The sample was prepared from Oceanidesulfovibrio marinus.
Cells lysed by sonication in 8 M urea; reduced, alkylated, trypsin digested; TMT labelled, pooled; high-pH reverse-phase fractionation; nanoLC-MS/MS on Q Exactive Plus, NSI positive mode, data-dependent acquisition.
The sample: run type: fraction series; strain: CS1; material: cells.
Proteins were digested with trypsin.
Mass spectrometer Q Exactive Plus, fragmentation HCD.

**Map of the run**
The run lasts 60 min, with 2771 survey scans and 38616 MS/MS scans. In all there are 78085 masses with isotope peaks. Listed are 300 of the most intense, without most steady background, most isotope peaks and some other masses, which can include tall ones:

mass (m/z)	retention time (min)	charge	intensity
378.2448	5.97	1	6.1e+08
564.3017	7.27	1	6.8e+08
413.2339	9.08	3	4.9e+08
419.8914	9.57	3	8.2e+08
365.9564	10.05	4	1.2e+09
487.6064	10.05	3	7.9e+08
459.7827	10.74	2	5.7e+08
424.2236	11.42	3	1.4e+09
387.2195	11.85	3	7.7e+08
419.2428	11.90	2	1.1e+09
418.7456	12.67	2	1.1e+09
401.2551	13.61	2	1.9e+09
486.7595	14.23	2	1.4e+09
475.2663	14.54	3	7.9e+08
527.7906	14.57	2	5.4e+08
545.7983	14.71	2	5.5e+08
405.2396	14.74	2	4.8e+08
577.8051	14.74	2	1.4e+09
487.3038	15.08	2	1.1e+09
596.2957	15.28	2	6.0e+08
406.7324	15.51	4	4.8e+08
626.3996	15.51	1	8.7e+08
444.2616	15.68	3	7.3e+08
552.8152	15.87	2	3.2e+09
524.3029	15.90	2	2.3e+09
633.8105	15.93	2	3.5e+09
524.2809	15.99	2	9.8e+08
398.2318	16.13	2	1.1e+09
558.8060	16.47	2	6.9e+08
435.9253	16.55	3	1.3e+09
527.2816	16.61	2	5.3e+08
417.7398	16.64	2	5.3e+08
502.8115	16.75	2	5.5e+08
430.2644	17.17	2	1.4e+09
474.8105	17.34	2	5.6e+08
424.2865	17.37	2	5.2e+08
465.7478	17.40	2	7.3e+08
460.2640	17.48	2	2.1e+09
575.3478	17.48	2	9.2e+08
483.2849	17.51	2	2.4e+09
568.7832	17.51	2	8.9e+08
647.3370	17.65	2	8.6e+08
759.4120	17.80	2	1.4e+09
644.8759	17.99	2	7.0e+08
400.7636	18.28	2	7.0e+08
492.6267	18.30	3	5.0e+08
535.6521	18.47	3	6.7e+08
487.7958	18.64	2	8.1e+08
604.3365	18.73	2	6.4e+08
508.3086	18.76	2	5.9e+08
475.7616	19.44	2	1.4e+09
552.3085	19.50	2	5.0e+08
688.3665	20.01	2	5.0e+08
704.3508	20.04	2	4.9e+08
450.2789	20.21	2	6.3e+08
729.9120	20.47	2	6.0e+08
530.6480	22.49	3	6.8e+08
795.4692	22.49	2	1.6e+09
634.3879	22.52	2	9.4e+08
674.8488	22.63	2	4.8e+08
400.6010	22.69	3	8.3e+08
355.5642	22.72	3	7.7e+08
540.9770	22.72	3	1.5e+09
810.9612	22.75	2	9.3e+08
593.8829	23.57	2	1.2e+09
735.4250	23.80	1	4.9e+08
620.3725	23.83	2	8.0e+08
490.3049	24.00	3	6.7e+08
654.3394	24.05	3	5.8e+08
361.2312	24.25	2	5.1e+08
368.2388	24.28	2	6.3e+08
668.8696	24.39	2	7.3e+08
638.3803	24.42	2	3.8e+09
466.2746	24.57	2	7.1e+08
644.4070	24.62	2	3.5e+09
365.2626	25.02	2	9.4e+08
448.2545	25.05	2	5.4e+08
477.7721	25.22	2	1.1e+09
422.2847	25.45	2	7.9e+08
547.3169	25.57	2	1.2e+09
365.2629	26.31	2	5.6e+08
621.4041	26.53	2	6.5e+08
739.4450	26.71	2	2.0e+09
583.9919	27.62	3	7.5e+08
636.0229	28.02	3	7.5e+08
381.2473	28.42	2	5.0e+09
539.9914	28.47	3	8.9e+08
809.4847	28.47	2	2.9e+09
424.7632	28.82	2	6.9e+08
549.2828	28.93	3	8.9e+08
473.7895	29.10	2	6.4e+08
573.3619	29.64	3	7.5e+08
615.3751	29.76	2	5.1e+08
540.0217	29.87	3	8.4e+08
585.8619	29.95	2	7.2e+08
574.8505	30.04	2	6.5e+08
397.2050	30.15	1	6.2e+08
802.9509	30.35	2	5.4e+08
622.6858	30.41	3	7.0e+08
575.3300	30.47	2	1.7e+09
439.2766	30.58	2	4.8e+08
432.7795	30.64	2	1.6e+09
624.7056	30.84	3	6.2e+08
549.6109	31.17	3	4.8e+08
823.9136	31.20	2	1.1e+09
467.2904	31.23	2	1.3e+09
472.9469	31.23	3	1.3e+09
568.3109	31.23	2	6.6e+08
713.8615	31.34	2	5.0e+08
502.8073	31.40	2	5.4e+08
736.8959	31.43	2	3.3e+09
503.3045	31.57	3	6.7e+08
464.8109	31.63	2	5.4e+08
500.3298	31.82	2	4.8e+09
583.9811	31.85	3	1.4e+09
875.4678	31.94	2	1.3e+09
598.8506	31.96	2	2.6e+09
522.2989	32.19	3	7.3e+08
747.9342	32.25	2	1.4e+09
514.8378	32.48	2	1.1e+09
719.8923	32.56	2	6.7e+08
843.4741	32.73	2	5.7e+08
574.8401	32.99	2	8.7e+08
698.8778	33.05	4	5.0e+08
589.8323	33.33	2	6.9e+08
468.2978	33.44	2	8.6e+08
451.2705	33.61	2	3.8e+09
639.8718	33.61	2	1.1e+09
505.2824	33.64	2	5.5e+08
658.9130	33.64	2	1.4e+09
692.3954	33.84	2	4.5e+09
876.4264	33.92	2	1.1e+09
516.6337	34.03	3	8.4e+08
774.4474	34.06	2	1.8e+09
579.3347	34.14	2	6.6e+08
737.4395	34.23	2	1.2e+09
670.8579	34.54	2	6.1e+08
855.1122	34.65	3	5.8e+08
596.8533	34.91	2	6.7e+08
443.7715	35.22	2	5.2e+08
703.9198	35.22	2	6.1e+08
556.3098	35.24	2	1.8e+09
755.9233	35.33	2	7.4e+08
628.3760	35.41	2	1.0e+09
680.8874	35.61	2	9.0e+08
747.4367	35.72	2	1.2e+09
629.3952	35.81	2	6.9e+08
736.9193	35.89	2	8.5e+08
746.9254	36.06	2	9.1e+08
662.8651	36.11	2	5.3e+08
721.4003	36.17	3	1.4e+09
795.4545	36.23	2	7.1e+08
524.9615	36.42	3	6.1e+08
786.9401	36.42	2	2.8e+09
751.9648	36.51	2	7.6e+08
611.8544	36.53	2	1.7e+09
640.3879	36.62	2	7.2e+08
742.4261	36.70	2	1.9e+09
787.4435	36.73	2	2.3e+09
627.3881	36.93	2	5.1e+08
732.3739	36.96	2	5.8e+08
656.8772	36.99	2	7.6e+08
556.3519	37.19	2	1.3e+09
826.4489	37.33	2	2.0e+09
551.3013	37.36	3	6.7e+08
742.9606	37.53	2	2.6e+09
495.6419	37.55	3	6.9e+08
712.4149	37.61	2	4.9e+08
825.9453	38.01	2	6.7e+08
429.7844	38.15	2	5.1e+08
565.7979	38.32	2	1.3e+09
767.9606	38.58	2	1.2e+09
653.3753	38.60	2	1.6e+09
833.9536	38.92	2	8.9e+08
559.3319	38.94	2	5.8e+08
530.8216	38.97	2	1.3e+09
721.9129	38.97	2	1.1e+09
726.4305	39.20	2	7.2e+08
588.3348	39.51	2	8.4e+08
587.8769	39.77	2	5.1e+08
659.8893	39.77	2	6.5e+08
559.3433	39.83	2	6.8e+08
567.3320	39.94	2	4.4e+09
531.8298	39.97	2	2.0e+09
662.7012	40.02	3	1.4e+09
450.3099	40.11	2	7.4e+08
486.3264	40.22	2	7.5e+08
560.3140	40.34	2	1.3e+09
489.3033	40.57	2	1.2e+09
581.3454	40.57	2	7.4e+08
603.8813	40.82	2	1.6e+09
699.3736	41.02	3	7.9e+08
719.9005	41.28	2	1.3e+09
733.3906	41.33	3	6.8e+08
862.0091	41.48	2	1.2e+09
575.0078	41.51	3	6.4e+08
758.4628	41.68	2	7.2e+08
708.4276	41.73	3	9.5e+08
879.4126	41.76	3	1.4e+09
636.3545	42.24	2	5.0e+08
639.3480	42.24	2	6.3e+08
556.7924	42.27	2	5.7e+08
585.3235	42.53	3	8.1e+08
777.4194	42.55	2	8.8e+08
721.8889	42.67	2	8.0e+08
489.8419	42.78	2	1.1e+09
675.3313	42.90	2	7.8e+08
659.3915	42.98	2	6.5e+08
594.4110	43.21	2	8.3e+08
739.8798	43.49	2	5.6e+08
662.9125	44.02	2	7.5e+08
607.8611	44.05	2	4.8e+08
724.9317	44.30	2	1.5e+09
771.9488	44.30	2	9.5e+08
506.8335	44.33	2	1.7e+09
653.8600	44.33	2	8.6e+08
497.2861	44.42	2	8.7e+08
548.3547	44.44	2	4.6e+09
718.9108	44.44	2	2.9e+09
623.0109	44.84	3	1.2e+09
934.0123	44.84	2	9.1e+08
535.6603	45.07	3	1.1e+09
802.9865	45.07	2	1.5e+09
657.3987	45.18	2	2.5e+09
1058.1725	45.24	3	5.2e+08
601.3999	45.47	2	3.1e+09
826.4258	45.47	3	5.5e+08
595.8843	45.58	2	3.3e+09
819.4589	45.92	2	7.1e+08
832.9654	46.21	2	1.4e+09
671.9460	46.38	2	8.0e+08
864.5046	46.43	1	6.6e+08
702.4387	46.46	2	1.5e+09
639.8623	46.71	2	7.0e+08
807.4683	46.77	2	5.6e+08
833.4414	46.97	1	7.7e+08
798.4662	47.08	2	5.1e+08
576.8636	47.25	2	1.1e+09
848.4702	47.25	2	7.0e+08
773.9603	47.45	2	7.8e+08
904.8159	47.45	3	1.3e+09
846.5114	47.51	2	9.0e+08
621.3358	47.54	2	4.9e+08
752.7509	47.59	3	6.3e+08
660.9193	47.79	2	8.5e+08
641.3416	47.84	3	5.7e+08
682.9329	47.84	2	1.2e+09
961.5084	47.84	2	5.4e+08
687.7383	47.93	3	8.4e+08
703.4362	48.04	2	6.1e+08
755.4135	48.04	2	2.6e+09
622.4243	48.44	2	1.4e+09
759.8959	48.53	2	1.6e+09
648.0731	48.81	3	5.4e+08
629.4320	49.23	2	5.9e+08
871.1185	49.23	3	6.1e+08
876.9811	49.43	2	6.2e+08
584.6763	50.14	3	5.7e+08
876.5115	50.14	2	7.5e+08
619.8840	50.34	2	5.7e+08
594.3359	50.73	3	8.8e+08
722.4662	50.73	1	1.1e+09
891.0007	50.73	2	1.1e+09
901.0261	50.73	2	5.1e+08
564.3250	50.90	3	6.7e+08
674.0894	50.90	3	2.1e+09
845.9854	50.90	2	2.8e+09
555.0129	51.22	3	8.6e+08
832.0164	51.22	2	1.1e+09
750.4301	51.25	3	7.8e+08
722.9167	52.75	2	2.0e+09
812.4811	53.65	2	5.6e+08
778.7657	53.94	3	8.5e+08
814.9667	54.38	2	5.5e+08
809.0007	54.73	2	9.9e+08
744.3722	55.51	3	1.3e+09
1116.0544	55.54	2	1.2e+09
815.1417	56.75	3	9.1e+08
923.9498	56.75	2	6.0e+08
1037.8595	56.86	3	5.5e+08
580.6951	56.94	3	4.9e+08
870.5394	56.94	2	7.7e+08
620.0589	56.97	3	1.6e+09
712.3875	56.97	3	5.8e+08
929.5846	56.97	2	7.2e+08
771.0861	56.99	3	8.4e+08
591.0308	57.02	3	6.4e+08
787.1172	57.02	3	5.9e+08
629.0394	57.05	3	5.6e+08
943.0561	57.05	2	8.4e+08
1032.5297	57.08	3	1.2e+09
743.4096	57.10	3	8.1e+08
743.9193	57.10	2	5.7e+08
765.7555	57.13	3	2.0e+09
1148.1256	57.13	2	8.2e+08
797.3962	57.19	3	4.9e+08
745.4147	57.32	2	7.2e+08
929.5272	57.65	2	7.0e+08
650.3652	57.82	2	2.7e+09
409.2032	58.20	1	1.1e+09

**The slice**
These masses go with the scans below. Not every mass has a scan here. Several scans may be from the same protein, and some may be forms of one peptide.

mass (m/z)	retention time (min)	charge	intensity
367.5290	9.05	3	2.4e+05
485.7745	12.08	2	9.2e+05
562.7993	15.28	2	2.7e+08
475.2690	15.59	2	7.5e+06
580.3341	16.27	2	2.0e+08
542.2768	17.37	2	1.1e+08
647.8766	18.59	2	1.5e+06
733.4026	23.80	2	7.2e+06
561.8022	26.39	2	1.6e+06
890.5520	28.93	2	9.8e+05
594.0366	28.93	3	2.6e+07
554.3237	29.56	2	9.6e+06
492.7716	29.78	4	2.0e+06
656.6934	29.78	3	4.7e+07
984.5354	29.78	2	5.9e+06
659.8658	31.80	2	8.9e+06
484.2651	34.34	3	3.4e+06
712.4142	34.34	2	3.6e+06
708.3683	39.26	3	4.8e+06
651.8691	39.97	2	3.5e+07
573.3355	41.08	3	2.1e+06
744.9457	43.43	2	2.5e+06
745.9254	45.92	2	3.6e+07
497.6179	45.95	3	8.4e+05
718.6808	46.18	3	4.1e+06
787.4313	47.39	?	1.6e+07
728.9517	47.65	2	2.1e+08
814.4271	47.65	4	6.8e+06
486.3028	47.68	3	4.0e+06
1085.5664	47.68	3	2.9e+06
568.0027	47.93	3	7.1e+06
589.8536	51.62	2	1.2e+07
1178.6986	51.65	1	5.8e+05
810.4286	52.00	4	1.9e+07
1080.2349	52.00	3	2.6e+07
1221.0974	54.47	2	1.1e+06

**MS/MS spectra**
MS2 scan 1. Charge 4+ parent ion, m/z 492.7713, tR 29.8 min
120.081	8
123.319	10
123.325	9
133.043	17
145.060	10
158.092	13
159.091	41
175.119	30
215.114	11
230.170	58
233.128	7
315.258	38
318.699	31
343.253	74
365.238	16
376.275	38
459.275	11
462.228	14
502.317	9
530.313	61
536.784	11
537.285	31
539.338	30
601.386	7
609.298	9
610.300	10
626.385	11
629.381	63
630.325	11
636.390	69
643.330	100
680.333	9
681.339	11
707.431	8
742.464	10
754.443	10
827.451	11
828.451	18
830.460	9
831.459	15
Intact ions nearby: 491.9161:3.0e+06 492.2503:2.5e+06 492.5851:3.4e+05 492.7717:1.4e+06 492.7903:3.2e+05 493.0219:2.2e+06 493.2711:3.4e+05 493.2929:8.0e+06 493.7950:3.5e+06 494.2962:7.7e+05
Potential peptides: {"[TMT6plex]-ATGAVISAC[Carbamidomethyl]SNAPYK[TMT6plex]": "near certain"}
Fragment ions:
* 636.390 = y3
* 629.381 = b5
* 530.313 = b4
* 230.170 = whole tag
* 376.275 = y1
* 318.699 = y3++
* 539.338 = y2
* 133.043 = imm C(cam)
* 459.275 = b3
* 742.464 = b6
* 502.317 = a4
* 707.431 = y4
* 601.386 = a5

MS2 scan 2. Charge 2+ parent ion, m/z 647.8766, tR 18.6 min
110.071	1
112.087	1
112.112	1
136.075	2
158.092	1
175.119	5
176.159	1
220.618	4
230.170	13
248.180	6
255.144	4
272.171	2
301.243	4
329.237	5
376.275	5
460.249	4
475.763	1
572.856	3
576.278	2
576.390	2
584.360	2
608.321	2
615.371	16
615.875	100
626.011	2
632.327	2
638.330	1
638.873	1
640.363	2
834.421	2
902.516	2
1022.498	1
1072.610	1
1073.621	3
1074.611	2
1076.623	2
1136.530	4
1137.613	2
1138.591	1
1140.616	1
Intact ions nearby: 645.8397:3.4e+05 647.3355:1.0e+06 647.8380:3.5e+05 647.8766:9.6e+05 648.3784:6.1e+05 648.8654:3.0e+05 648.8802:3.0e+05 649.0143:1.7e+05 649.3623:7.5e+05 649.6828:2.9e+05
Potential peptides: {"[TMT6plex]-VGGM[Oxidation]ETVK[TMT6plex]": "very likely"}
Fragment ions:
* 615.875 = precursor-CH4SO++
* 230.170 = whole tag
* 329.237 = b1
* 376.275 = y1
* 301.243 = a1
* 902.516 = y7-CH4SO
* 576.390 = y3
* 638.873 = precursor-H2O++
Likely interfering peptide: [TMT6plex]-GSFSPETSPR, 2+, precursor 647.33. Ions: y1 175.119, y2 272.171, y4 460.249, b4 608.321, b6 834.421, b8 1022.498

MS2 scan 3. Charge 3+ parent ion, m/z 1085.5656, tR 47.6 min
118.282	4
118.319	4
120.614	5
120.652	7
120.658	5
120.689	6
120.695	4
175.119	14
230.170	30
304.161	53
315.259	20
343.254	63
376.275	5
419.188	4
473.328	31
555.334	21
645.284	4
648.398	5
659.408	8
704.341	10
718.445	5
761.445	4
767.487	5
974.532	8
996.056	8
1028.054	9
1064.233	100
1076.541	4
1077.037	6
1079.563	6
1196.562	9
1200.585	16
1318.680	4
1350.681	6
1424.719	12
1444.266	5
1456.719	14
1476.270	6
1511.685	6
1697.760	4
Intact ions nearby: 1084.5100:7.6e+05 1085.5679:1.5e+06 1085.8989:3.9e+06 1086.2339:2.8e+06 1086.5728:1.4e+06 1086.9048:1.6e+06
Potential peptides: {"[TMT6plex]-LPDLVVATTRPETM[Oxidation]LGDTAVAVNPEDER": "very likely"}
Fragment ions:
* 1064.233 = precursor-CH4SO+++
* 343.254 = b1
* 304.161 = y2
* 230.170 = whole tag
* 555.334 = b3
* 315.259 = a1
* 1200.585 = y11
* 175.119 = y1
* 1456.719 = y27++
* 1424.719 = y27-CH4SO++
* 1028.054 = b17++
* 1476.270 = b26++
* 1350.681 = y25++
* 1079.563 = precursor-H2O+++
* 648.398 = b10++
* 767.487 = b5
* 761.445 = b12++
* 419.188 = y3
* 645.284 = y5
* 1318.680 = y25-CH4SO++

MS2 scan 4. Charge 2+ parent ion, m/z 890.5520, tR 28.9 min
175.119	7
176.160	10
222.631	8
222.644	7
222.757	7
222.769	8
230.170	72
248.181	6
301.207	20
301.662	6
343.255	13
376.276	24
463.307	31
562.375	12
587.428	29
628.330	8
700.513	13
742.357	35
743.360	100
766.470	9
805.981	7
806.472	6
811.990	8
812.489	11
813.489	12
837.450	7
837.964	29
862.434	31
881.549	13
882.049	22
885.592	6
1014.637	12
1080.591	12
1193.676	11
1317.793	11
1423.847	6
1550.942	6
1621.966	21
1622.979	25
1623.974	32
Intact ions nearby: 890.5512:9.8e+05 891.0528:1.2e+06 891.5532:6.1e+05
Potential peptides: {"[TMT6plex]-K[TMT6plex]LANEGFVSK[TMT6plex]": "near certain"}
Fragment ions:
* 230.170 = whole tag
* 463.307 = y2
* 587.428 = b1
* 376.276 = y1
* 882.049 = precursor-H2O++ M+1
* 700.513 = b2
* 881.549 = precursor-H2O++
* 1080.591 = y8
* 562.375 = y3
* 1014.637 = b5
* 1193.676 = y9
* 1317.793 = b8
* 766.470 = y5
* 885.592 = b4

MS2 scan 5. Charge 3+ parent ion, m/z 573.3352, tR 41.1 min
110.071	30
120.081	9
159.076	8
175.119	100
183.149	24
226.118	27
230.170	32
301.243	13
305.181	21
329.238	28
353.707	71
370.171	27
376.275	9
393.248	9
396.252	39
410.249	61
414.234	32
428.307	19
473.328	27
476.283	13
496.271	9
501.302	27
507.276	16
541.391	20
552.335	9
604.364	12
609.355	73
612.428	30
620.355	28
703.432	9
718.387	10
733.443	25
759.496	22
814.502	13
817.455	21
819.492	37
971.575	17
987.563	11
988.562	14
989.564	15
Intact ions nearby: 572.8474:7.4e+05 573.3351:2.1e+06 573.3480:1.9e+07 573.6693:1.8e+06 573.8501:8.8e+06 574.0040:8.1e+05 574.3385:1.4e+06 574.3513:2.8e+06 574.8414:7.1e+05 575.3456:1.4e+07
Potential peptides: {"[TMT6plex]-FQVPIHM[Oxidation]FPK[TMT6plex]": "very likely"}
Fragment ions:
* 230.170 = whole tag
* 110.071 = imm H
* 473.328 = y2
* 814.502 = b5
* 476.283 = b6++
* 604.364 = b3
* 120.081 = imm F
* 703.432 = y4-CH4SO
* 376.275 = y1
Likely interfering peptide: [TMT6plex]-VVIAFPDR, 2+, precursor 573.35. Ions: y1 175.119, b2 428.307, b3 541.391, b4 612.428, y6 718.387, b5 759.496, y7 817.455, b7 971.575

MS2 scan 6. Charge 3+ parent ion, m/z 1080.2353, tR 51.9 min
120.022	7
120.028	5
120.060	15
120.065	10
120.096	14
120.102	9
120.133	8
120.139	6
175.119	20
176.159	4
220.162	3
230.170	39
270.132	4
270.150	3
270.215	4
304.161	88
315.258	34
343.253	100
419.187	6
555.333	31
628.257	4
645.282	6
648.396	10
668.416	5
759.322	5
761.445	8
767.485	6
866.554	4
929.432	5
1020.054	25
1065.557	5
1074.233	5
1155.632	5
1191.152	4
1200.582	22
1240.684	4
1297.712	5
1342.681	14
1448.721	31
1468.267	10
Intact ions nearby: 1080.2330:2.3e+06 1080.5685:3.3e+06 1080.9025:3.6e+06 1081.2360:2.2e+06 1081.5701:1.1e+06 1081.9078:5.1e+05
Relative to scan 3, the neutral mass is about 15.99 Da lighter. The peaks in common include that scan's b5, b10++, b12++, y1, y2, y3, y5 and y11. Moved by the same mass, divided by the ion's charge: scan 3's b17++ to 1020.054, b26++ to 1468.267, y25++ to 1342.681, y27++ to 1448.721.
Potential peptides: {"[TMT6plex]-LPDLVVATTRPETMLGDTAVAVNPEDER": "near certain"}
Fragment ions:
* 343.253 = b1
* 304.161 = y2
* 230.170 = whole tag
* 315.258 = a1
* 555.333 = b3
* 1448.721 = y27++
* 1020.054 = b17++
* 1200.582 = y11
* 175.119 = y1
* 1342.681 = y25++
* 648.396 = b10++
* 1468.267 = b26++
* 761.445 = b12++
* 645.282 = y5
* 767.485 = b5
* 419.187 = y3
* 668.416 = b4
* 1155.632 = b20++
* 1297.712 = b23++
* 1074.233 = precursor-H2O+++
* 929.432 = y8
* 759.322 = y6
* 1240.684 = b22++
* 1191.152 = b21++
* 628.257 = y5-NH3
* 866.554 = b6

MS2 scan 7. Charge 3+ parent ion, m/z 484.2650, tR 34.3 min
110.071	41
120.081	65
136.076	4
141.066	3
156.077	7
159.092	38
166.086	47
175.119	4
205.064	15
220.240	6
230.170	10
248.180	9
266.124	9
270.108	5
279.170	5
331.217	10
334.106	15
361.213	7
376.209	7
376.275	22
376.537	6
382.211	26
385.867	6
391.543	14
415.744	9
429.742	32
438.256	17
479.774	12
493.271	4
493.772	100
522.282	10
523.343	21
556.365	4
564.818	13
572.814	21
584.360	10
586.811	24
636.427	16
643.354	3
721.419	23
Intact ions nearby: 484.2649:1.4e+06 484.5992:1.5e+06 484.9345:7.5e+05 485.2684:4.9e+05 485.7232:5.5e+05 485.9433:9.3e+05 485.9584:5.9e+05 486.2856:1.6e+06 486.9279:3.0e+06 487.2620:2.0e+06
Potential peptides: {"[TMT6plex]-TPGVHHQWIF": "near certain"}
Fragment ions:
* 493.772 = b7++
* 120.081 = imm F
* 166.086 = y1
* 110.071 = imm H
* 159.092 = imm W
* 429.742 = b6++
* 586.811 = b8++
* 721.419 = b5
* 230.170 = whole tag
* 584.360 = b4
* 331.217 = b1
* 266.124 = HQ internal
* 361.213 = b5++
* 279.170 = y2
* 556.365 = a4
* 643.354 = b9++

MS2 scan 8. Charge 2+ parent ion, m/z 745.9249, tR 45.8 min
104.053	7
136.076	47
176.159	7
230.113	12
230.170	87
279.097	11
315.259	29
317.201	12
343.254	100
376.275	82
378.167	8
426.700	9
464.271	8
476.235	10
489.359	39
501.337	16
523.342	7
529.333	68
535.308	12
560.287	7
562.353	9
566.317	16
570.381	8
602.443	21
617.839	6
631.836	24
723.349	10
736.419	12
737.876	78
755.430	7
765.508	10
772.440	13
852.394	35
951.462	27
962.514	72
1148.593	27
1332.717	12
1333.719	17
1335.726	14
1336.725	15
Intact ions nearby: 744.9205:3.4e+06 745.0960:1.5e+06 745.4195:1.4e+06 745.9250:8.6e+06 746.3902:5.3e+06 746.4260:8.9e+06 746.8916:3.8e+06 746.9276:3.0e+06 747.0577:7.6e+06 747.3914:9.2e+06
Potential peptides: {"[TMT6plex]-LWPESSWK[TMT6plex]": "near certain"}
Fragment ions:
* 343.254 = b1
* 230.170 = whole tag
* 376.275 = y1
* 962.514 = y6
* 529.333 = b2
* 315.259 = a1
* 1148.593 = y7
* 501.337 = a2
* 736.419 = y4
* 562.353 = y2
* 755.430 = b4

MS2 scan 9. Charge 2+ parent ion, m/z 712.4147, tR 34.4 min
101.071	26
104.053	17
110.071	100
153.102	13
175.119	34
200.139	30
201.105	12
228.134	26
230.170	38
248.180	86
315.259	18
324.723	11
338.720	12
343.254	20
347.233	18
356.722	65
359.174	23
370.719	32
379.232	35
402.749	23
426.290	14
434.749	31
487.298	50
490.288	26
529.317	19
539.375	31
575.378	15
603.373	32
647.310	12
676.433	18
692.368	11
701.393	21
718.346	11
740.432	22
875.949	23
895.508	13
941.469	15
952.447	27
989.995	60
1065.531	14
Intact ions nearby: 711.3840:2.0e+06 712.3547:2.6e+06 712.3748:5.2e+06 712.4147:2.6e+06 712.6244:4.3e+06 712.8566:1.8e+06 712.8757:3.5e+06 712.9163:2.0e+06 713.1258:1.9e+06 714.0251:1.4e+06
Potential peptides: no peptide assigned

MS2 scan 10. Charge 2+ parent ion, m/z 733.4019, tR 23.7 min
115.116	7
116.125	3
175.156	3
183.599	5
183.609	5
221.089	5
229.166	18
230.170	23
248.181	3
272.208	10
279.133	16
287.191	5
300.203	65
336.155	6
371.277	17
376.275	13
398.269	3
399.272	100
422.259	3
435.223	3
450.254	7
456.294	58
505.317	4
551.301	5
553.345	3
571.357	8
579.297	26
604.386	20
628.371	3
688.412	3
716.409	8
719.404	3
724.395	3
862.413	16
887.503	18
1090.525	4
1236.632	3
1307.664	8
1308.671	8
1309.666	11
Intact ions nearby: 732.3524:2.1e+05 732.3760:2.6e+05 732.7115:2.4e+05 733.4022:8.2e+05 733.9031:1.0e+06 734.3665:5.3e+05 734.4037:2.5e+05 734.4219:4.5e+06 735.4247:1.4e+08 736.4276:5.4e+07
Potential peptides: {"[TMT6plex]-GYEPADVEK[TMT6plex]": "near certain"}
Fragment ions:
* 579.297 = b3
* 230.170 = whole tag
* 604.386 = y3
* 887.503 = y6
* 862.413 = b6
* 376.275 = y1
* 450.254 = b2
* 551.301 = a3
* 287.191 = b1
* 505.317 = y2
* 1090.525 = b8
* 724.395 = precursor-H2O++
* 422.259 = a2

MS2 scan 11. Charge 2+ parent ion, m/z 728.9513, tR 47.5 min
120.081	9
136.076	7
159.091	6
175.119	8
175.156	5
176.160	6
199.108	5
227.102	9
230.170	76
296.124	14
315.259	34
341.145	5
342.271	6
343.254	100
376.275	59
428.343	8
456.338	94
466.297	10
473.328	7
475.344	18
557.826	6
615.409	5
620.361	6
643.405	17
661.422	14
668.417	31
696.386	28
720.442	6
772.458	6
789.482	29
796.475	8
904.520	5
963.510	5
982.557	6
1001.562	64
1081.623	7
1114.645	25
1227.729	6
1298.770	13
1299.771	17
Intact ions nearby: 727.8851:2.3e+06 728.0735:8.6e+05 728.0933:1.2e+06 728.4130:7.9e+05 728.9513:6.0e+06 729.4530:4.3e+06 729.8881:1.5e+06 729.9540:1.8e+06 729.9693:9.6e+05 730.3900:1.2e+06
Potential peptides: {"[TMT6plex]-ILPDQWVK[TMT6plex]": "near certain"}
Fragment ions:
* 343.254 = b1
* 456.338 = b2
* 230.170 = whole tag
* 1001.562 = y6
* 376.275 = y1
* 315.259 = a1
* 668.417 = b4
* 789.482 = y4
* 1114.645 = y7
* 475.344 = y2
* 661.422 = y3
* 428.343 = a2
* 796.475 = b5
* 1081.623 = b7
* 982.557 = b6
* 557.826 = y7++
* 720.442 = precursor-NH3++
* 772.458 = y4-NH3
* 159.091 = imm W
* 341.145 = PDQ internal

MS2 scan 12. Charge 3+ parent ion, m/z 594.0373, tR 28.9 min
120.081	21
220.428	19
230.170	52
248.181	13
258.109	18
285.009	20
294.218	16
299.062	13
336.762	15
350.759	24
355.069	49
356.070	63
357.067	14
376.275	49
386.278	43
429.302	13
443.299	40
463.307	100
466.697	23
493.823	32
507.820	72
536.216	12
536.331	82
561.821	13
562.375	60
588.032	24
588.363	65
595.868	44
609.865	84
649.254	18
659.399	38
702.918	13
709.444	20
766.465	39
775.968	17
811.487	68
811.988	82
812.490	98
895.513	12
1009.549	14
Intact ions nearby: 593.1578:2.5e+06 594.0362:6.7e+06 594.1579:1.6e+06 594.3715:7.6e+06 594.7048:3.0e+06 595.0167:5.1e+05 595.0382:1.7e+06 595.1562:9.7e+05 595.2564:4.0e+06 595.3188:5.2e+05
The same neutral mass as scan 4, at another charge and at about the same time. The peaks in common include that scan's y1, y2, y3 and y5.
Potential peptides: {"[TMT6plex]-K[TMT6plex]LANEGFVSK[TMT6plex]": "near certain"}
Fragment ions:
* 463.307 = y2
* 609.865 = b7++
* 536.331 = b6++
* 507.820 = b5++
* 588.363 = precursor-NH3+++
* 562.375 = y3
* 230.170 = whole tag
* 376.275 = y1
* 386.278 = b3++
* 443.299 = b4++
* 766.465 = y5
* 659.399 = b8++
* 588.032 = precursor-H2O+++
* 350.759 = b2++
* 120.081 = imm F
* 709.444 = y4
* 294.218 = b1++
* 1009.549 = y7
* 702.918 = b9++
* 895.513 = y6

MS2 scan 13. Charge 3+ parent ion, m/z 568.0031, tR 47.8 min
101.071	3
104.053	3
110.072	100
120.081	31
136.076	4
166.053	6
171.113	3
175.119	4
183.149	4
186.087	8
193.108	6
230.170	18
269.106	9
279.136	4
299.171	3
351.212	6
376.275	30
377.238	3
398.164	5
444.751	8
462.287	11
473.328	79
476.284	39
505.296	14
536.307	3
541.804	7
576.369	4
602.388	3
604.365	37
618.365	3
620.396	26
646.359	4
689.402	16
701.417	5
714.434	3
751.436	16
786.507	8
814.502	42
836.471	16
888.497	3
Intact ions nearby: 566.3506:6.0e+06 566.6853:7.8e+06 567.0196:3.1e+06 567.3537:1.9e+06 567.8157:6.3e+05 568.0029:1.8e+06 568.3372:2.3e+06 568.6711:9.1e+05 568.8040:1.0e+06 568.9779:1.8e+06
Against scan 5, this peptide measures about 16.00 Da lighter. Shared peaks include scan 5's b3, b5, b6++, y1 and y2.
Potential peptides: {"[TMT6plex]-FQVPIHMFPK[TMT6plex]": "near certain"}
Fragment ions:
* 110.072 = imm H
* 473.328 = y2
* 814.502 = b5
* 476.284 = b6++
* 604.365 = b3
* 120.081 = imm F
* 376.275 = y1
* 620.396 = y3
* 230.170 = whole tag
* 751.436 = y4
* 505.296 = b2
* 269.106 = HM internal
* 444.751 = y5++
* 786.507 = a5
* 541.804 = b7++
* 701.417 = b4
* 576.369 = a3
* 377.238 = b1
* 101.071 = imm Q
* 104.053 = imm M
* 888.497 = y5
* 602.388 = y3-H2O

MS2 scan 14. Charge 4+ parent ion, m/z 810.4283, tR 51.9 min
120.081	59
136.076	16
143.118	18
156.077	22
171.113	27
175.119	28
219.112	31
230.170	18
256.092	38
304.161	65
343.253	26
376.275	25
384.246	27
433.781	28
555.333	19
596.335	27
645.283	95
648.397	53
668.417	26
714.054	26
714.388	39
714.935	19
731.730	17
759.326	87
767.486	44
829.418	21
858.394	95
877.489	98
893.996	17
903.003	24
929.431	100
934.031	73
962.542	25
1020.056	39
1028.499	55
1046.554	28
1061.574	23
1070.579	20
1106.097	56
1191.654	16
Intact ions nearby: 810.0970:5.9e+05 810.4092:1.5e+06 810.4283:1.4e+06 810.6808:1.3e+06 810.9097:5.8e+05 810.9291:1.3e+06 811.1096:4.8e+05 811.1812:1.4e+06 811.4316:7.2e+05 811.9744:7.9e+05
The same neutral mass as scan 6, at another charge and at about the same time. The peaks in common include scan 6's b5, b10++, b17++, y1, y2, y5, y6 and y8.
Potential peptides: {"[TMT6plex]-LPDLVVATTRPETMLGDTAVAVNPEDER": "near certain"}
Fragment ions:
* 929.431 = y8
* 877.489 = b14++
* 645.283 = y5
* 858.394 = y7
* 759.326 = y6
* 934.031 = b15++
* 304.161 = y2
* 1106.097 = b19++
* 1028.499 = y9
* 648.397 = b10++
* 767.486 = b5
* 1020.056 = b17++
* 175.119 = y1
* 171.113 = VA internal
* 668.417 = b4
* 343.253 = b1
* 962.542 = b16++
* 1061.574 = b18-H2O++
* 1070.579 = b18++
* 555.333 = b3
* 230.170 = whole tag
* 143.118 = VA-CO internal

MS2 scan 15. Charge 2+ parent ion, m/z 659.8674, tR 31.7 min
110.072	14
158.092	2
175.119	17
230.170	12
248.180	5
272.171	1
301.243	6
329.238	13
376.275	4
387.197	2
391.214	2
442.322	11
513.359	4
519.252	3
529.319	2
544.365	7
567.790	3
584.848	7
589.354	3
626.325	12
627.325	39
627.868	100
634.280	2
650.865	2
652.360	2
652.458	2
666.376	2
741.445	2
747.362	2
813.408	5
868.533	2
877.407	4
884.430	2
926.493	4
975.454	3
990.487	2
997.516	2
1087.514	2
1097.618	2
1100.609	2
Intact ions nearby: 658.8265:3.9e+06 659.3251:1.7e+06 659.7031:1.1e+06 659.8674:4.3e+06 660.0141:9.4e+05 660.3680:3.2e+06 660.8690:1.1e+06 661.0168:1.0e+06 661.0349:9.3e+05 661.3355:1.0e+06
Potential peptides: {"[TMT6plex]-VLPLSEM[Oxidation]ER": "near certain"}
Fragment ions:
* 627.868 = precursor-CH4SO++
* 175.119 = y1
* 329.238 = b1
* 230.170 = whole tag
* 442.322 = b2
* 301.243 = a1
* 813.408 = y7-CH4SO
* 926.493 = y8-CH4SO
* 877.407 = y7
* 868.533 = b6
* 652.458 = b4
* 387.197 = y3-CH4SO
* 990.487 = y8
* 158.092 = y1-NH3
* 650.865 = precursor-H2O++

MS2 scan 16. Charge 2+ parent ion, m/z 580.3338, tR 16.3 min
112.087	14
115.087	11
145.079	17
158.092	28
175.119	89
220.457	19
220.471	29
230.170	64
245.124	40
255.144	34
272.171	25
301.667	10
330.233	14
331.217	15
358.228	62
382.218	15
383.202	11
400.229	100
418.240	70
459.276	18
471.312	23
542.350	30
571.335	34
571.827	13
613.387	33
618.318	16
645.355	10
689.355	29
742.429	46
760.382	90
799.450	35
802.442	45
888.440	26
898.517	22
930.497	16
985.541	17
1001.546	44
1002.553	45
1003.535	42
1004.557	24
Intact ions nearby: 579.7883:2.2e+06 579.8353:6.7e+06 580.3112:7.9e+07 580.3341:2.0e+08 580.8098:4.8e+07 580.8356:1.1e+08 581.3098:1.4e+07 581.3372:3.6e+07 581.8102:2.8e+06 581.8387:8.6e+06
Potential peptides: {"[TMT6plex]-QLAAEGVSR": "near certain"}
Fragment ions:
* 400.229 = y4-H2O
* 175.119 = y1
* 418.240 = y4
* 230.170 = whole tag
* 358.228 = b1
* 742.429 = b5
* 802.442 = y8
* 245.124 = y2-NH3
* 799.450 = b6
* 571.335 = precursor-H2O++
* 613.387 = b4
* 542.350 = b3
* 689.355 = y7
* 158.092 = y1-NH3
* 471.312 = b2
* 898.517 = b7
* 985.541 = b8
* 618.318 = y6
* 330.233 = a1
* 112.087 = imm R-NH3
* 571.827 = precursor-NH3++

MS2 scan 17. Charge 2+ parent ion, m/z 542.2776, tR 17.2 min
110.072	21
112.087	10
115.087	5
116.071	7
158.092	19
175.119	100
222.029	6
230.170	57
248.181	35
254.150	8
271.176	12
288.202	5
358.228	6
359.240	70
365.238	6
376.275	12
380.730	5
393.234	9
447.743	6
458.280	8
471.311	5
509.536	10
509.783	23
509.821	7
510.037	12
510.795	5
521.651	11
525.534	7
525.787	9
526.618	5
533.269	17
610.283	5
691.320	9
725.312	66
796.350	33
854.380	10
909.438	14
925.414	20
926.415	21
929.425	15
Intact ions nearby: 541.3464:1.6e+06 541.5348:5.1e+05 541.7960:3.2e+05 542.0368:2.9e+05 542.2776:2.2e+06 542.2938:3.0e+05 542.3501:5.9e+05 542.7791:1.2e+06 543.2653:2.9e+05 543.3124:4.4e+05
Potential peptides: {"[TMT6plex]-YGC[Carbamidomethyl]DALR": "near certain"}
Fragment ions:
* 175.119 = y1
* 359.240 = y3
* 725.312 = b4
* 230.170 = whole tag
* 796.350 = b5
* 158.092 = y1-NH3
* 533.269 = precursor-H2O++
* 909.438 = b6
* 271.176 = y2-NH3
* 112.087 = imm R-NH3
* 691.320 = y6
* 393.234 = b1
* 365.238 = a1
* 288.202 = y2
* 610.283 = b3

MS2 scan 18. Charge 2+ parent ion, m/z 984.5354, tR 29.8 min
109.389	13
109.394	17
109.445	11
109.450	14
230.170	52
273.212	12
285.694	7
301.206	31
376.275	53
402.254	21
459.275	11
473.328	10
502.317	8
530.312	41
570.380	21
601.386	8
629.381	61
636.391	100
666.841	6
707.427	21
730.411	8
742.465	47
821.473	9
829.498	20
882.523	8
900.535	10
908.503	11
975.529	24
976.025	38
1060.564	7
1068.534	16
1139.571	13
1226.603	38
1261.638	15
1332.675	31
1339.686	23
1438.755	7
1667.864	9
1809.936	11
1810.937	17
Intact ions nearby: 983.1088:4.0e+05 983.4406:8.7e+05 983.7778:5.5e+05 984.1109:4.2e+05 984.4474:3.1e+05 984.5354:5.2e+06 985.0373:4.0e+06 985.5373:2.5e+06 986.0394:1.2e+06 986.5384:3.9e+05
The same neutral mass as scan 1, at another charge and at about the same time. Shared peaks include scan 1's b3, b4, b5, b6, y1, y3 and y4.
Potential peptides: {"[TMT6plex]-ATGAVISAC[Carbamidomethyl]SNAPYK[TMT6plex]": "near certain"}
Fragment ions:
* 636.391 = y3
* 629.381 = b5
* 376.275 = y1
* 230.170 = whole tag
* 742.465 = b6
* 530.312 = b4
* 976.025 = precursor-NH3++
* 1226.603 = y9
* 1332.675 = b12
* 301.206 = b1
* 975.529 = precursor-H2O++
* 1339.686 = y10
* 707.427 = y4
* 402.254 = b2
* 829.498 = b7
* 1068.534 = y7
* 1261.638 = b11
* 1139.571 = y8
* 273.212 = a1
* 908.503 = y6
* 459.275 = b3
* 900.535 = b8
* 821.473 = y5
* 1667.864 = y14
* 601.386 = a5
* 882.523 = b8-H2O
* 502.317 = a4
* 1438.755 = y11
* 1060.564 = b9

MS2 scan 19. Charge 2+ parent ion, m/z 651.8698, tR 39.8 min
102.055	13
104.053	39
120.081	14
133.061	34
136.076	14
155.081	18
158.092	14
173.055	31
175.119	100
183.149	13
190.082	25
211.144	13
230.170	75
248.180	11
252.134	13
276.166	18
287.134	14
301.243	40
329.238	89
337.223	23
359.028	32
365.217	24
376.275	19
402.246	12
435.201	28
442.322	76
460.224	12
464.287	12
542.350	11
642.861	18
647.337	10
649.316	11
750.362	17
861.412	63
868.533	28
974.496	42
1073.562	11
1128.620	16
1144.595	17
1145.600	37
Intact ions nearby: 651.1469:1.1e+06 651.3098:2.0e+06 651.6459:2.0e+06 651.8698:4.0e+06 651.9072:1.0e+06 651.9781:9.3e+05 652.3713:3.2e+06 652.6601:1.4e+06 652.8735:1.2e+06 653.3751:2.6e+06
Against scan 15, this peptide measures about 16.00 Da lighter. The peaks in common include scan 15's b1, b2, b6 and y1. Shifted by that mass: scan 15's y7 to 861.412, y8 to 974.496.
Potential peptides: {"[TMT6plex]-VLPLSEMER": "near certain"}
Fragment ions:
* 175.119 = y1
* 329.238 = b1
* 442.322 = b2
* 230.170 = whole tag
* 861.412 = y7
* 974.496 = y8
* 301.243 = a1
* 104.053 = imm M
* 435.201 = y3
* 868.533 = b6
* 642.861 = precursor-H2O++
* 1128.620 = b8
* 158.092 = y1-NH3
* 287.134 = y2-NH3
* 102.055 = imm E
* 183.149 = LP-CO internal
* 211.144 = LP internal

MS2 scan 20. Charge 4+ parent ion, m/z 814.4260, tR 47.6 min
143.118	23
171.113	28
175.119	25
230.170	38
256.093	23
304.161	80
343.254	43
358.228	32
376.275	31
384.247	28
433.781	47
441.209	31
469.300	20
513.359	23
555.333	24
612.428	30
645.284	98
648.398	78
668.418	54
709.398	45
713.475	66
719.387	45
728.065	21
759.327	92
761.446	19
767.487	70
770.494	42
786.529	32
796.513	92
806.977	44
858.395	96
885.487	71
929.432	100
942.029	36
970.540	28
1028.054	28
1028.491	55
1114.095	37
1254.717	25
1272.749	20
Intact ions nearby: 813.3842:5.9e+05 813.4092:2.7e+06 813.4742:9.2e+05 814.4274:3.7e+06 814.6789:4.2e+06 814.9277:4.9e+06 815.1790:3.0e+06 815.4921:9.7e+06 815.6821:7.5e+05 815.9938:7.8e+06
The same neutral mass as scan 3, in a different charge state and at about the same time. Shared peaks include that scan's b3, b5, b10++, b12++, b17++, y1, y2 and y5.
Potential peptides: {"[TMT6plex]-LPDLVVATTRPETM[Oxidation]LGDTAVAVNPEDER": "near certain"}
Fragment ions:
* 929.432 = y8
* 645.284 = y5
* 858.395 = y7
* 759.327 = y6
* 304.161 = y2
* 648.398 = b10++
* 885.487 = b14++
* 767.487 = b5
* 1028.491 = y9
* 668.418 = b4
* 343.254 = b1
* 230.170 = whole tag
* 1114.095 = b19++
* 942.029 = b15++
* 171.113 = VA internal
* 970.540 = b16++
* 1028.054 = b17++
* 175.119 = y1
* 555.333 = b3
* 143.118 = VA-CO internal
* 761.446 = b12++

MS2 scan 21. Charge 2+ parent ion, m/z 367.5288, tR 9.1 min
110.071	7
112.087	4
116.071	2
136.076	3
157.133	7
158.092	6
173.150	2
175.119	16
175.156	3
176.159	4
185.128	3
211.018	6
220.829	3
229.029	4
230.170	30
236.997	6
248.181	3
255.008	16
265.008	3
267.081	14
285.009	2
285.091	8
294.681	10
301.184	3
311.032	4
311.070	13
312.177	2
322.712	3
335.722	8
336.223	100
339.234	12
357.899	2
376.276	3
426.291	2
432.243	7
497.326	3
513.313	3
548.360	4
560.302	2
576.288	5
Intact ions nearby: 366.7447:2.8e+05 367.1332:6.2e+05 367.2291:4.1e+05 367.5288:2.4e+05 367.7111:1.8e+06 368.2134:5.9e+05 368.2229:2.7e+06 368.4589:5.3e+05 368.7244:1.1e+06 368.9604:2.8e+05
Potential peptides: no peptide assigned

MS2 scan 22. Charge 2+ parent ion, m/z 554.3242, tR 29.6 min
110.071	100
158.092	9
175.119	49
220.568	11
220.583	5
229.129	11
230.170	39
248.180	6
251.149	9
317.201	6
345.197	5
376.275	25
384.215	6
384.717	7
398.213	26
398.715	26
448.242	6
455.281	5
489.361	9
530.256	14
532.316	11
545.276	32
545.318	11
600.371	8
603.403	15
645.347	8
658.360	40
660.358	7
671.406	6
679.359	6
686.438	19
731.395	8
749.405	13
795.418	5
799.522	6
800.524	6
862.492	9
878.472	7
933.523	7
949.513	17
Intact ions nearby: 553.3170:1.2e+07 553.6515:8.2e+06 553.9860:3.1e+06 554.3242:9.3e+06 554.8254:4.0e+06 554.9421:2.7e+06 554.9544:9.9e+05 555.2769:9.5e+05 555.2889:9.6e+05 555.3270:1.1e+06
Potential peptides: {"[TMT6plex]-SMISTLAR": "near certain"}
Fragment ions:
* 175.119 = y1
* 230.170 = whole tag
* 749.405 = b5
* 229.129 = y2-NH3
* 545.318 = precursor-H2O++
* 862.492 = b6
* 158.092 = y1-NH3
* 731.395 = b5-H2O
* 933.523 = b7
* 317.201 = b1
* 448.242 = b2

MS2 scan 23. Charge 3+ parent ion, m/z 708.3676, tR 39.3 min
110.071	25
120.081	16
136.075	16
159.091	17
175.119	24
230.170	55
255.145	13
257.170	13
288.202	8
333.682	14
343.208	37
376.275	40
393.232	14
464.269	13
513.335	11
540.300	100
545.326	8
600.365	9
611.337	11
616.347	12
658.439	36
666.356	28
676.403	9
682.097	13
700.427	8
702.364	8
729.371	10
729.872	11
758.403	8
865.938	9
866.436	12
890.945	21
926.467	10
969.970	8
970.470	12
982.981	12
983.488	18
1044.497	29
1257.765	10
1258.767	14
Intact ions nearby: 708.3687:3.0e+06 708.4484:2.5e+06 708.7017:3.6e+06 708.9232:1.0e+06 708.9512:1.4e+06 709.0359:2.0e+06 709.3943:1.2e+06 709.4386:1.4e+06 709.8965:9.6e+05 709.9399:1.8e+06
Potential peptides: {"[TMT6plex]-YAFFGNDSGLRPPEAPR": "near certain"}
Fragment ions:
* 540.300 = y10++
* 230.170 = whole tag
* 343.208 = y3
* 1044.497 = b7
* 666.356 = y6
* 175.119 = y1
* 890.945 = b14++
* 120.081 = imm F
* 136.075 = imm Y
* 333.682 = y6++
* 393.232 = b1
* 255.145 = y2-NH3
* 464.269 = b2
* 866.436 = y16++ M+1
* 611.337 = b3
* 729.872 = b11++ M+1
* 926.467 = b15++
* 729.371 = b11++
* 865.938 = y16++
* 702.364 = precursor-H2O+++
* 758.403 = b4

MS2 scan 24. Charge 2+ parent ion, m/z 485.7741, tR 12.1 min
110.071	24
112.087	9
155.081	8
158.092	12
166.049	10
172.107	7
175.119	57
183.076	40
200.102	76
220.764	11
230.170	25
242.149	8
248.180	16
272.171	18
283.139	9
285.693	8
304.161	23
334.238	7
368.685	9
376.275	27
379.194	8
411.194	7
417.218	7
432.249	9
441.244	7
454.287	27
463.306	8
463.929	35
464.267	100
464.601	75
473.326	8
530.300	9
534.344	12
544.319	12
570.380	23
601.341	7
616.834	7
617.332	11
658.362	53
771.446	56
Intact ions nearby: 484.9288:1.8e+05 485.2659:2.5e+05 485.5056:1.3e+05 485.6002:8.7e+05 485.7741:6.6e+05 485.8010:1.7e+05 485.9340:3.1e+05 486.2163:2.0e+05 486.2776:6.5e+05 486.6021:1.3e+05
Potential peptides: {"AQLGALQNR": "near certain"}
Fragment ions:
* 200.102 = b2
* 175.119 = y1
* 771.446 = y7
* 658.362 = y6
* 183.076 = b2-NH3
* 158.092 = y1-NH3
* 112.087 = imm R-NH3
* 530.300 = y4
* 242.149 = LGA internal
* 441.244 = b5
* 601.341 = y5
* 172.107 = a2
* 417.218 = y3

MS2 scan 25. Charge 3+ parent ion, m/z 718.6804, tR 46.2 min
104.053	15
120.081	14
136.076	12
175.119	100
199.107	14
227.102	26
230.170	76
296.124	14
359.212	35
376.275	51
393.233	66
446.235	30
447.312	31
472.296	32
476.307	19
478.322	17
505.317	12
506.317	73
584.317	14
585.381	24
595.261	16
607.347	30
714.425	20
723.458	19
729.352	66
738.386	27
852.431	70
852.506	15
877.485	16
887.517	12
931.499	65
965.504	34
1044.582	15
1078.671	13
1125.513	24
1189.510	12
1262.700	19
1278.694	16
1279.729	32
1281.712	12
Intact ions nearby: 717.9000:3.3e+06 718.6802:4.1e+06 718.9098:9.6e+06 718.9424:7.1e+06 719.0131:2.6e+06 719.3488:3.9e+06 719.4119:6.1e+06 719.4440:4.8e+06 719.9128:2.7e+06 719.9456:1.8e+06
Potential peptides: {"[TMT6plex]-FVMMNLPESM[Oxidation]PADAAER": "near certain"}
Fragment ions:
* 175.119 = y1
* 230.170 = whole tag
* 852.431 = b5
* 729.352 = y7
* 446.235 = y4
* 607.347 = b3
* 738.386 = b4
* 1125.513 = y11-CH4SO
* 476.307 = b2
* 595.261 = y11++
* 104.053 = imm M
* 120.081 = imm F
* 1189.510 = y11
Likely interfering peptide: [TMT6plex]-ELIEYIAK[TMT6plex], 2+, precursor 718.94. Ions: y1 376.275, y2 447.312, b2 472.296, b3 585.381, b4 714.425, y4 723.458, y5 852.506, b5 877.485, y7 1078.671

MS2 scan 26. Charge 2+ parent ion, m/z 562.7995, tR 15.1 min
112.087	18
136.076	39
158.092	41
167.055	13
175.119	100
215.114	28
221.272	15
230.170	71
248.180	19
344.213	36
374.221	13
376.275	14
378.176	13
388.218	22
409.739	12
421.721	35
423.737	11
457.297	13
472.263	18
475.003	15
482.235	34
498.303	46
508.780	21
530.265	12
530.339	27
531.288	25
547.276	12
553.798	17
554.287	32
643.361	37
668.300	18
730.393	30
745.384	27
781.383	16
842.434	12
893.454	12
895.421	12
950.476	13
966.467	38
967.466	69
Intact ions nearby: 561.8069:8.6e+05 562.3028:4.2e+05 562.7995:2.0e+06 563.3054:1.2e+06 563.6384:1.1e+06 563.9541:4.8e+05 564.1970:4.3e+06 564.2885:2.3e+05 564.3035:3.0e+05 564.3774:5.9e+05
Potential peptides: {"[TMT6plex]-NLGESYGR": "near certain"}
Fragment ions:
* 175.119 = y1
* 230.170 = whole tag
* 158.092 = y1-NH3
* 136.076 = imm Y
* 643.361 = b4
* 344.213 = b1
* 482.235 = y4
* 554.287 = precursor-NH3++
* 730.393 = b5
* 215.114 = y2-NH3
* 112.087 = imm R-NH3
* 668.300 = y6
* 553.798 = precursor-H2O++
* 781.383 = y7
* 378.176 = y3-NH3
* 950.476 = b7
* 457.297 = b2
* 893.454 = b6

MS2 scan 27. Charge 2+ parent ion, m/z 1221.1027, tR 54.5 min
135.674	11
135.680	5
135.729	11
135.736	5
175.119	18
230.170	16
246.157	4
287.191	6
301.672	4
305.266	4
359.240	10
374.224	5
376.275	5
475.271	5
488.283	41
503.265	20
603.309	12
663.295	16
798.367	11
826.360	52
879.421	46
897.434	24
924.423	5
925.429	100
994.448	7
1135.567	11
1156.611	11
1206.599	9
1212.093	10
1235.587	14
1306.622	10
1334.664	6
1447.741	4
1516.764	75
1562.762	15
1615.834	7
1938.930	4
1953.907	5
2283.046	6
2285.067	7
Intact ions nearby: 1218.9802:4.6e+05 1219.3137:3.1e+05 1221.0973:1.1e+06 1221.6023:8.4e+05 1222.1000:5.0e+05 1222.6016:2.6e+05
Potential peptides: {"[TMT6plex]-GSEC[Carbamidomethyl]YVPLAGAIDFEDELAR": "near certain"}
Fragment ions:
* 925.429 = b6
* 1516.764 = y14
* 826.360 = b5
* 879.421 = y7
* 488.283 = y4
* 897.434 = a6
* 503.265 = b3
* 175.119 = y1
* 663.295 = b4
* 230.170 = whole tag
* 1562.762 = b13
* 1235.587 = y11
* 603.309 = y5
* 798.367 = a5
* 1135.567 = b8
* 359.240 = y3
* 1306.622 = y12
* 1212.093 = precursor-H2O++
* 1206.599 = b9
* 1615.834 = y15
* 994.448 = y8
* 1334.664 = b11
* 287.191 = b1
* 374.224 = b2
* 1953.907 = b16
* 475.271 = a3
* 1447.741 = b12
* 1938.930 = y17
* 246.157 = y2

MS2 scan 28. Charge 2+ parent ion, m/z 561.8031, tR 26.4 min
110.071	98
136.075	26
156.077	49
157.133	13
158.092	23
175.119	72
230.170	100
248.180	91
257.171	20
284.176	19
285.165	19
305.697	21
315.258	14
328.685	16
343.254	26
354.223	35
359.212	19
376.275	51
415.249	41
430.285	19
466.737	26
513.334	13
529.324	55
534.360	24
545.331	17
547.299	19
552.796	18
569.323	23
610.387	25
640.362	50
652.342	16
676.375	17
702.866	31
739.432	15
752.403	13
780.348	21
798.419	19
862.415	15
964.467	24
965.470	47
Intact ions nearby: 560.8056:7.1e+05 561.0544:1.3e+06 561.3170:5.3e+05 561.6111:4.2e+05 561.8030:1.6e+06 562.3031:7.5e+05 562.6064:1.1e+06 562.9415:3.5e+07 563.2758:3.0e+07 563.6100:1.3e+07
Potential peptides: {"[TMT6plex]-LMAMNASR": "near certain"}
Fragment ions:
* 230.170 = whole tag
* 175.119 = y1
* 343.254 = b1
* 158.092 = y1-NH3
* 780.348 = y7
* 552.796 = precursor-H2O++
* 545.331 = b3
* 676.375 = b4
* 315.258 = a1

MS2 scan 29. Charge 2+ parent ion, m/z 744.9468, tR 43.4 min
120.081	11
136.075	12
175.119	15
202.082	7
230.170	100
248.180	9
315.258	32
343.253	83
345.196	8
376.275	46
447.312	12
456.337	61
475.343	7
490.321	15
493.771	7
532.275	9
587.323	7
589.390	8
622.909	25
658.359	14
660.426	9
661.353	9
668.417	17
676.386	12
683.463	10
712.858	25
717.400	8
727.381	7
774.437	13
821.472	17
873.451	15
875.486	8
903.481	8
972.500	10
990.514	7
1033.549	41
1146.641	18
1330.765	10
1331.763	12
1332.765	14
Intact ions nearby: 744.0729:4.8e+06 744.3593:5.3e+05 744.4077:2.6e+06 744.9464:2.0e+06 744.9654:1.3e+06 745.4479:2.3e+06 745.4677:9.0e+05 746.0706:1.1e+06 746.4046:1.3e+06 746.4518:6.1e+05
Against scan 11, this peptide measures about 31.99 Da heavier. Shared peaks include scan 11's b1, b2, b4, y1 and y2. Shifted by that mass: scan 11's y4 to 821.472, y6 to 1033.549, y7 to 1146.641.
Potential peptides: {"[TMT6plex]-ILPDQW[Dioxidation]VK[TMT6plex]": "very likely"}
Fragment ions:
* 230.170 = whole tag
* 343.253 = b1
* 456.337 = b2
* 376.275 = y1
* 1033.549 = y6
* 315.258 = a1
* 1146.641 = y7
* 668.417 = b4
* 821.472 = y4
* 676.386 = y3-NH3
* 475.343 = y2

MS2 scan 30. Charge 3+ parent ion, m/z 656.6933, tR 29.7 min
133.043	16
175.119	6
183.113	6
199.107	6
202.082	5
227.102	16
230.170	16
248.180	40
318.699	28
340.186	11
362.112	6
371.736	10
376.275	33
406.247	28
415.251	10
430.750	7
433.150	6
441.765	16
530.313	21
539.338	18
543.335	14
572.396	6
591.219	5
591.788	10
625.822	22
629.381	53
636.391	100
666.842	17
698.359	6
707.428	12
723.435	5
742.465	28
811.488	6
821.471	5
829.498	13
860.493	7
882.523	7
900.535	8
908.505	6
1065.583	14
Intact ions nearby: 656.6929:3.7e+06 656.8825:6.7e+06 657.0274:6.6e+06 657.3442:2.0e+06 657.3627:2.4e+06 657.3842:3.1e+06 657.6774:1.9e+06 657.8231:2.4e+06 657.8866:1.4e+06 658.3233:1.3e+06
The same neutral mass as scan 18, in a different charge state and at about the same time. Shared peaks include scan 18's b6, b7, b8, y1, y3, y4, y5 and y6.
Potential peptides: {"[TMT6plex]-ATGAVISAC[Carbamidomethyl]SNAPYK[TMT6plex]": "near certain"}
Fragment ions:
* 636.391 = y3
* 629.381 = b5
* 376.275 = y1
* 742.465 = b6
* 318.699 = y3++
* 530.313 = b4
* 539.338 = y2
* 230.170 = whole tag
* 133.043 = imm C(cam)
* 829.498 = b7
* 707.428 = y4
* 900.535 = b8
* 882.523 = b8-H2O
* 811.488 = b7-H2O
* 433.150 = AC[Carbamidomethyl]SN internal
* 362.112 = C[Carbamidomethyl]SN internal
* 908.505 = y6
* 821.471 = y5
* 202.082 = SN internal

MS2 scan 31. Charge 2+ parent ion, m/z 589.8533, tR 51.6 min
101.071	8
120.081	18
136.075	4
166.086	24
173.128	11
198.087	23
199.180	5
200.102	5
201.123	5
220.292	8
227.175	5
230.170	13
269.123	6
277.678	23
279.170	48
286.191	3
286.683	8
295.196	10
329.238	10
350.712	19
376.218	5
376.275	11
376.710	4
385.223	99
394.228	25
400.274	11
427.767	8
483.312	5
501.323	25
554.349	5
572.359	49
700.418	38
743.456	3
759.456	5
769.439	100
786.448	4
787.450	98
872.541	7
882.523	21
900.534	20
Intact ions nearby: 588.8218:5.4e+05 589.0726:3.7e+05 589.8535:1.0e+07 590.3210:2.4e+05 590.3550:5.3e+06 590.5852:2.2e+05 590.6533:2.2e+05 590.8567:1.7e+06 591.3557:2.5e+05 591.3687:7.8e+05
Potential peptides: {"[TMT6plex]-VATAQSILF": "near certain"}
Fragment ions:
* 769.439 = b6-H2O
* 787.450 = b6
* 572.359 = b4
* 279.170 = y2
* 700.418 = b5
* 501.323 = b3
* 166.086 = y1
* 882.523 = b7-H2O
* 900.534 = b7
* 120.081 = imm F
* 230.170 = whole tag
* 400.274 = b2
* 173.128 = SI-CO internal
* 329.238 = b1
* 101.071 = imm Q
* 872.541 = a7
* 201.123 = SI internal
* 200.102 = AQ internal
* 759.456 = a6
* 483.312 = b3-H2O
* 199.180 = IL-CO internal
* 227.175 = IL internal
* 554.349 = b4-H2O

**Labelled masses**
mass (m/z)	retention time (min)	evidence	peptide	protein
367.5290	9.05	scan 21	unlabelled	-
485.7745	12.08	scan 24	AQLGALQNR	Flagellin (A0A6P1ZLN9)
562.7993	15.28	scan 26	[TMT6plex]-NLGESYGR	Flagellin (A0A6P1ZLN9)
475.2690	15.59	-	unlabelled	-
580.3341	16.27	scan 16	[TMT6plex]-QLAAEGVSR	valS
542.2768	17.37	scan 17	[TMT6plex]-YGC[Carbamidomethyl]DALR	valS
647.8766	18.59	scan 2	[TMT6plex]-VGGM[Oxidation]ETVK[TMT6plex]	Sigma-54-dependent Fis family transcriptional regulator (A0A6P1ZLG8)
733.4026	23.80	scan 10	[TMT6plex]-GYEPADVEK[TMT6plex]	valS
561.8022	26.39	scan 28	[TMT6plex]-LMAMNASR	Flagellin (A0A6P1ZLN9)
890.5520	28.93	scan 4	[TMT6plex]-K[TMT6plex]LANEGFVSK[TMT6plex]	valS
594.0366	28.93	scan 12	[TMT6plex]-K[TMT6plex]LANEGFVSK[TMT6plex]	valS
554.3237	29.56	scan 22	[TMT6plex]-SMISTLAR	valS
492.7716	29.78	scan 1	[TMT6plex]-ATGAVISAC[Carbamidomethyl]SNAPYK[TMT6plex]	Na(+)/H(+) antiporter subunit D (A0ABX6NBI7)
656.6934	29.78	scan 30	[TMT6plex]-ATGAVISAC[Carbamidomethyl]SNAPYK[TMT6plex]	Na(+)/H(+) antiporter subunit D (A0ABX6NBI7)
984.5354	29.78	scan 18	[TMT6plex]-ATGAVISAC[Carbamidomethyl]SNAPYK[TMT6plex]	Na(+)/H(+) antiporter subunit D (A0ABX6NBI7)
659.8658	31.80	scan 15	[TMT6plex]-VLPLSEM[Oxidation]ER	Sigma-54-dependent Fis family transcriptional regulator (A0A6P1ZLG8)
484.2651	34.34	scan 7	[TMT6plex]-TPGVHHQWIF	valS
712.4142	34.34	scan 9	unlabelled	-
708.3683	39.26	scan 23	[TMT6plex]-YAFFGNDSGLRPPEAPR	Na(+)/H(+) antiporter subunit D (A0ABX6NBI7)
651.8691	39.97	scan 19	[TMT6plex]-VLPLSEMER	Sigma-54-dependent Fis family transcriptional regulator (A0A6P1ZLG8)
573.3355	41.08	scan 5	[TMT6plex]-FQVPIHM[Oxidation]FPK[TMT6plex]	Glycosyltransferase family 2 protein (A0ABX6NGR7)
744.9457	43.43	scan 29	[TMT6plex]-ILPDQW[Dioxidation]VK[TMT6plex]	valS
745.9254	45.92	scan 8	[TMT6plex]-LWPESSWK[TMT6plex]	Glycosyltransferase family 2 protein (A0ABX6NGR7)
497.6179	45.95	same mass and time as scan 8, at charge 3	[TMT6plex]-LWPESSWK[TMT6plex]	Glycosyltransferase family 2 protein (A0ABX6NGR7)
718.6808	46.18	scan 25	[TMT6plex]-FVMMNLPESM[Oxidation]PADAAER	valS
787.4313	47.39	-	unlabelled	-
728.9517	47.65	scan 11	[TMT6plex]-ILPDQWVK[TMT6plex]	valS
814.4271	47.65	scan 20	[TMT6plex]-LPDLVVATTRPETM[Oxidation]LGDTAVAVNPEDER	valS
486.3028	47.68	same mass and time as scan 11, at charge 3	[TMT6plex]-ILPDQWVK[TMT6plex]	valS
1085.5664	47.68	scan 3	[TMT6plex]-LPDLVVATTRPETM[Oxidation]LGDTAVAVNPEDER	valS
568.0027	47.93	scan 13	[TMT6plex]-FQVPIHMFPK[TMT6plex]	Glycosyltransferase family 2 protein (A0ABX6NGR7)
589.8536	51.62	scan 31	[TMT6plex]-VATAQSILF	Sigma-54-dependent Fis family transcriptional regulator (A0A6P1ZLG8)
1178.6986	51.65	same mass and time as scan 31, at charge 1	[TMT6plex]-VATAQSILF	Sigma-54-dependent Fis family transcriptional regulator (A0A6P1ZLG8)
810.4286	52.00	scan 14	[TMT6plex]-LPDLVVATTRPETMLGDTAVAVNPEDER	valS
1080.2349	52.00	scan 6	[TMT6plex]-LPDLVVATTRPETMLGDTAVAVNPEDER	valS
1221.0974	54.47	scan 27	[TMT6plex]-GSEC[Carbamidomethyl]YVPLAGAIDFEDELAR	valS

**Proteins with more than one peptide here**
- Scans 1, 18, 23 and 30: 2 peptides of Na(+)/H(+) antiporter subunit D (E8L03_01100, A0ABX6NBI7). These scans cover residues 395-411 and 520-534 of its 591 residues.
- Scans 2, 15, 19 and 31: 3 peptides of Sigma-54-dependent Fis family transcriptional regulator (DQK91_01625, A0A6P1ZLG8). These scans cover residues 2-10, 262-269 and 428-436 of its 479 residues.
- Scans 3, 4, 6, 7, 10, 11, 12, 14, 16, 17, 20, 22, 25, 27 and 29: 10 peptides of Valine--tRNA ligase (valS, A0ABX6NJ08). These scans cover residues 9-17, 98-106, 218-245, 391-398, 551-557, 593-609, 614-623, 784-791, 814-833 and 851-860 of its 896 residues.
- Scans 5, 8 and 13: 2 peptides of Glycosyltransferase family 2 protein (E8L03_13005, A0ABX6NGR7). These scans cover residues 220-227 and 266-275 of its 399 residues.
- Scans 24, 26 and 28: 3 peptides of Flagellin (DQK91_02060, A0A6P1ZLN9). These scans cover residues 9-24 and 223-231 of its 296 residues.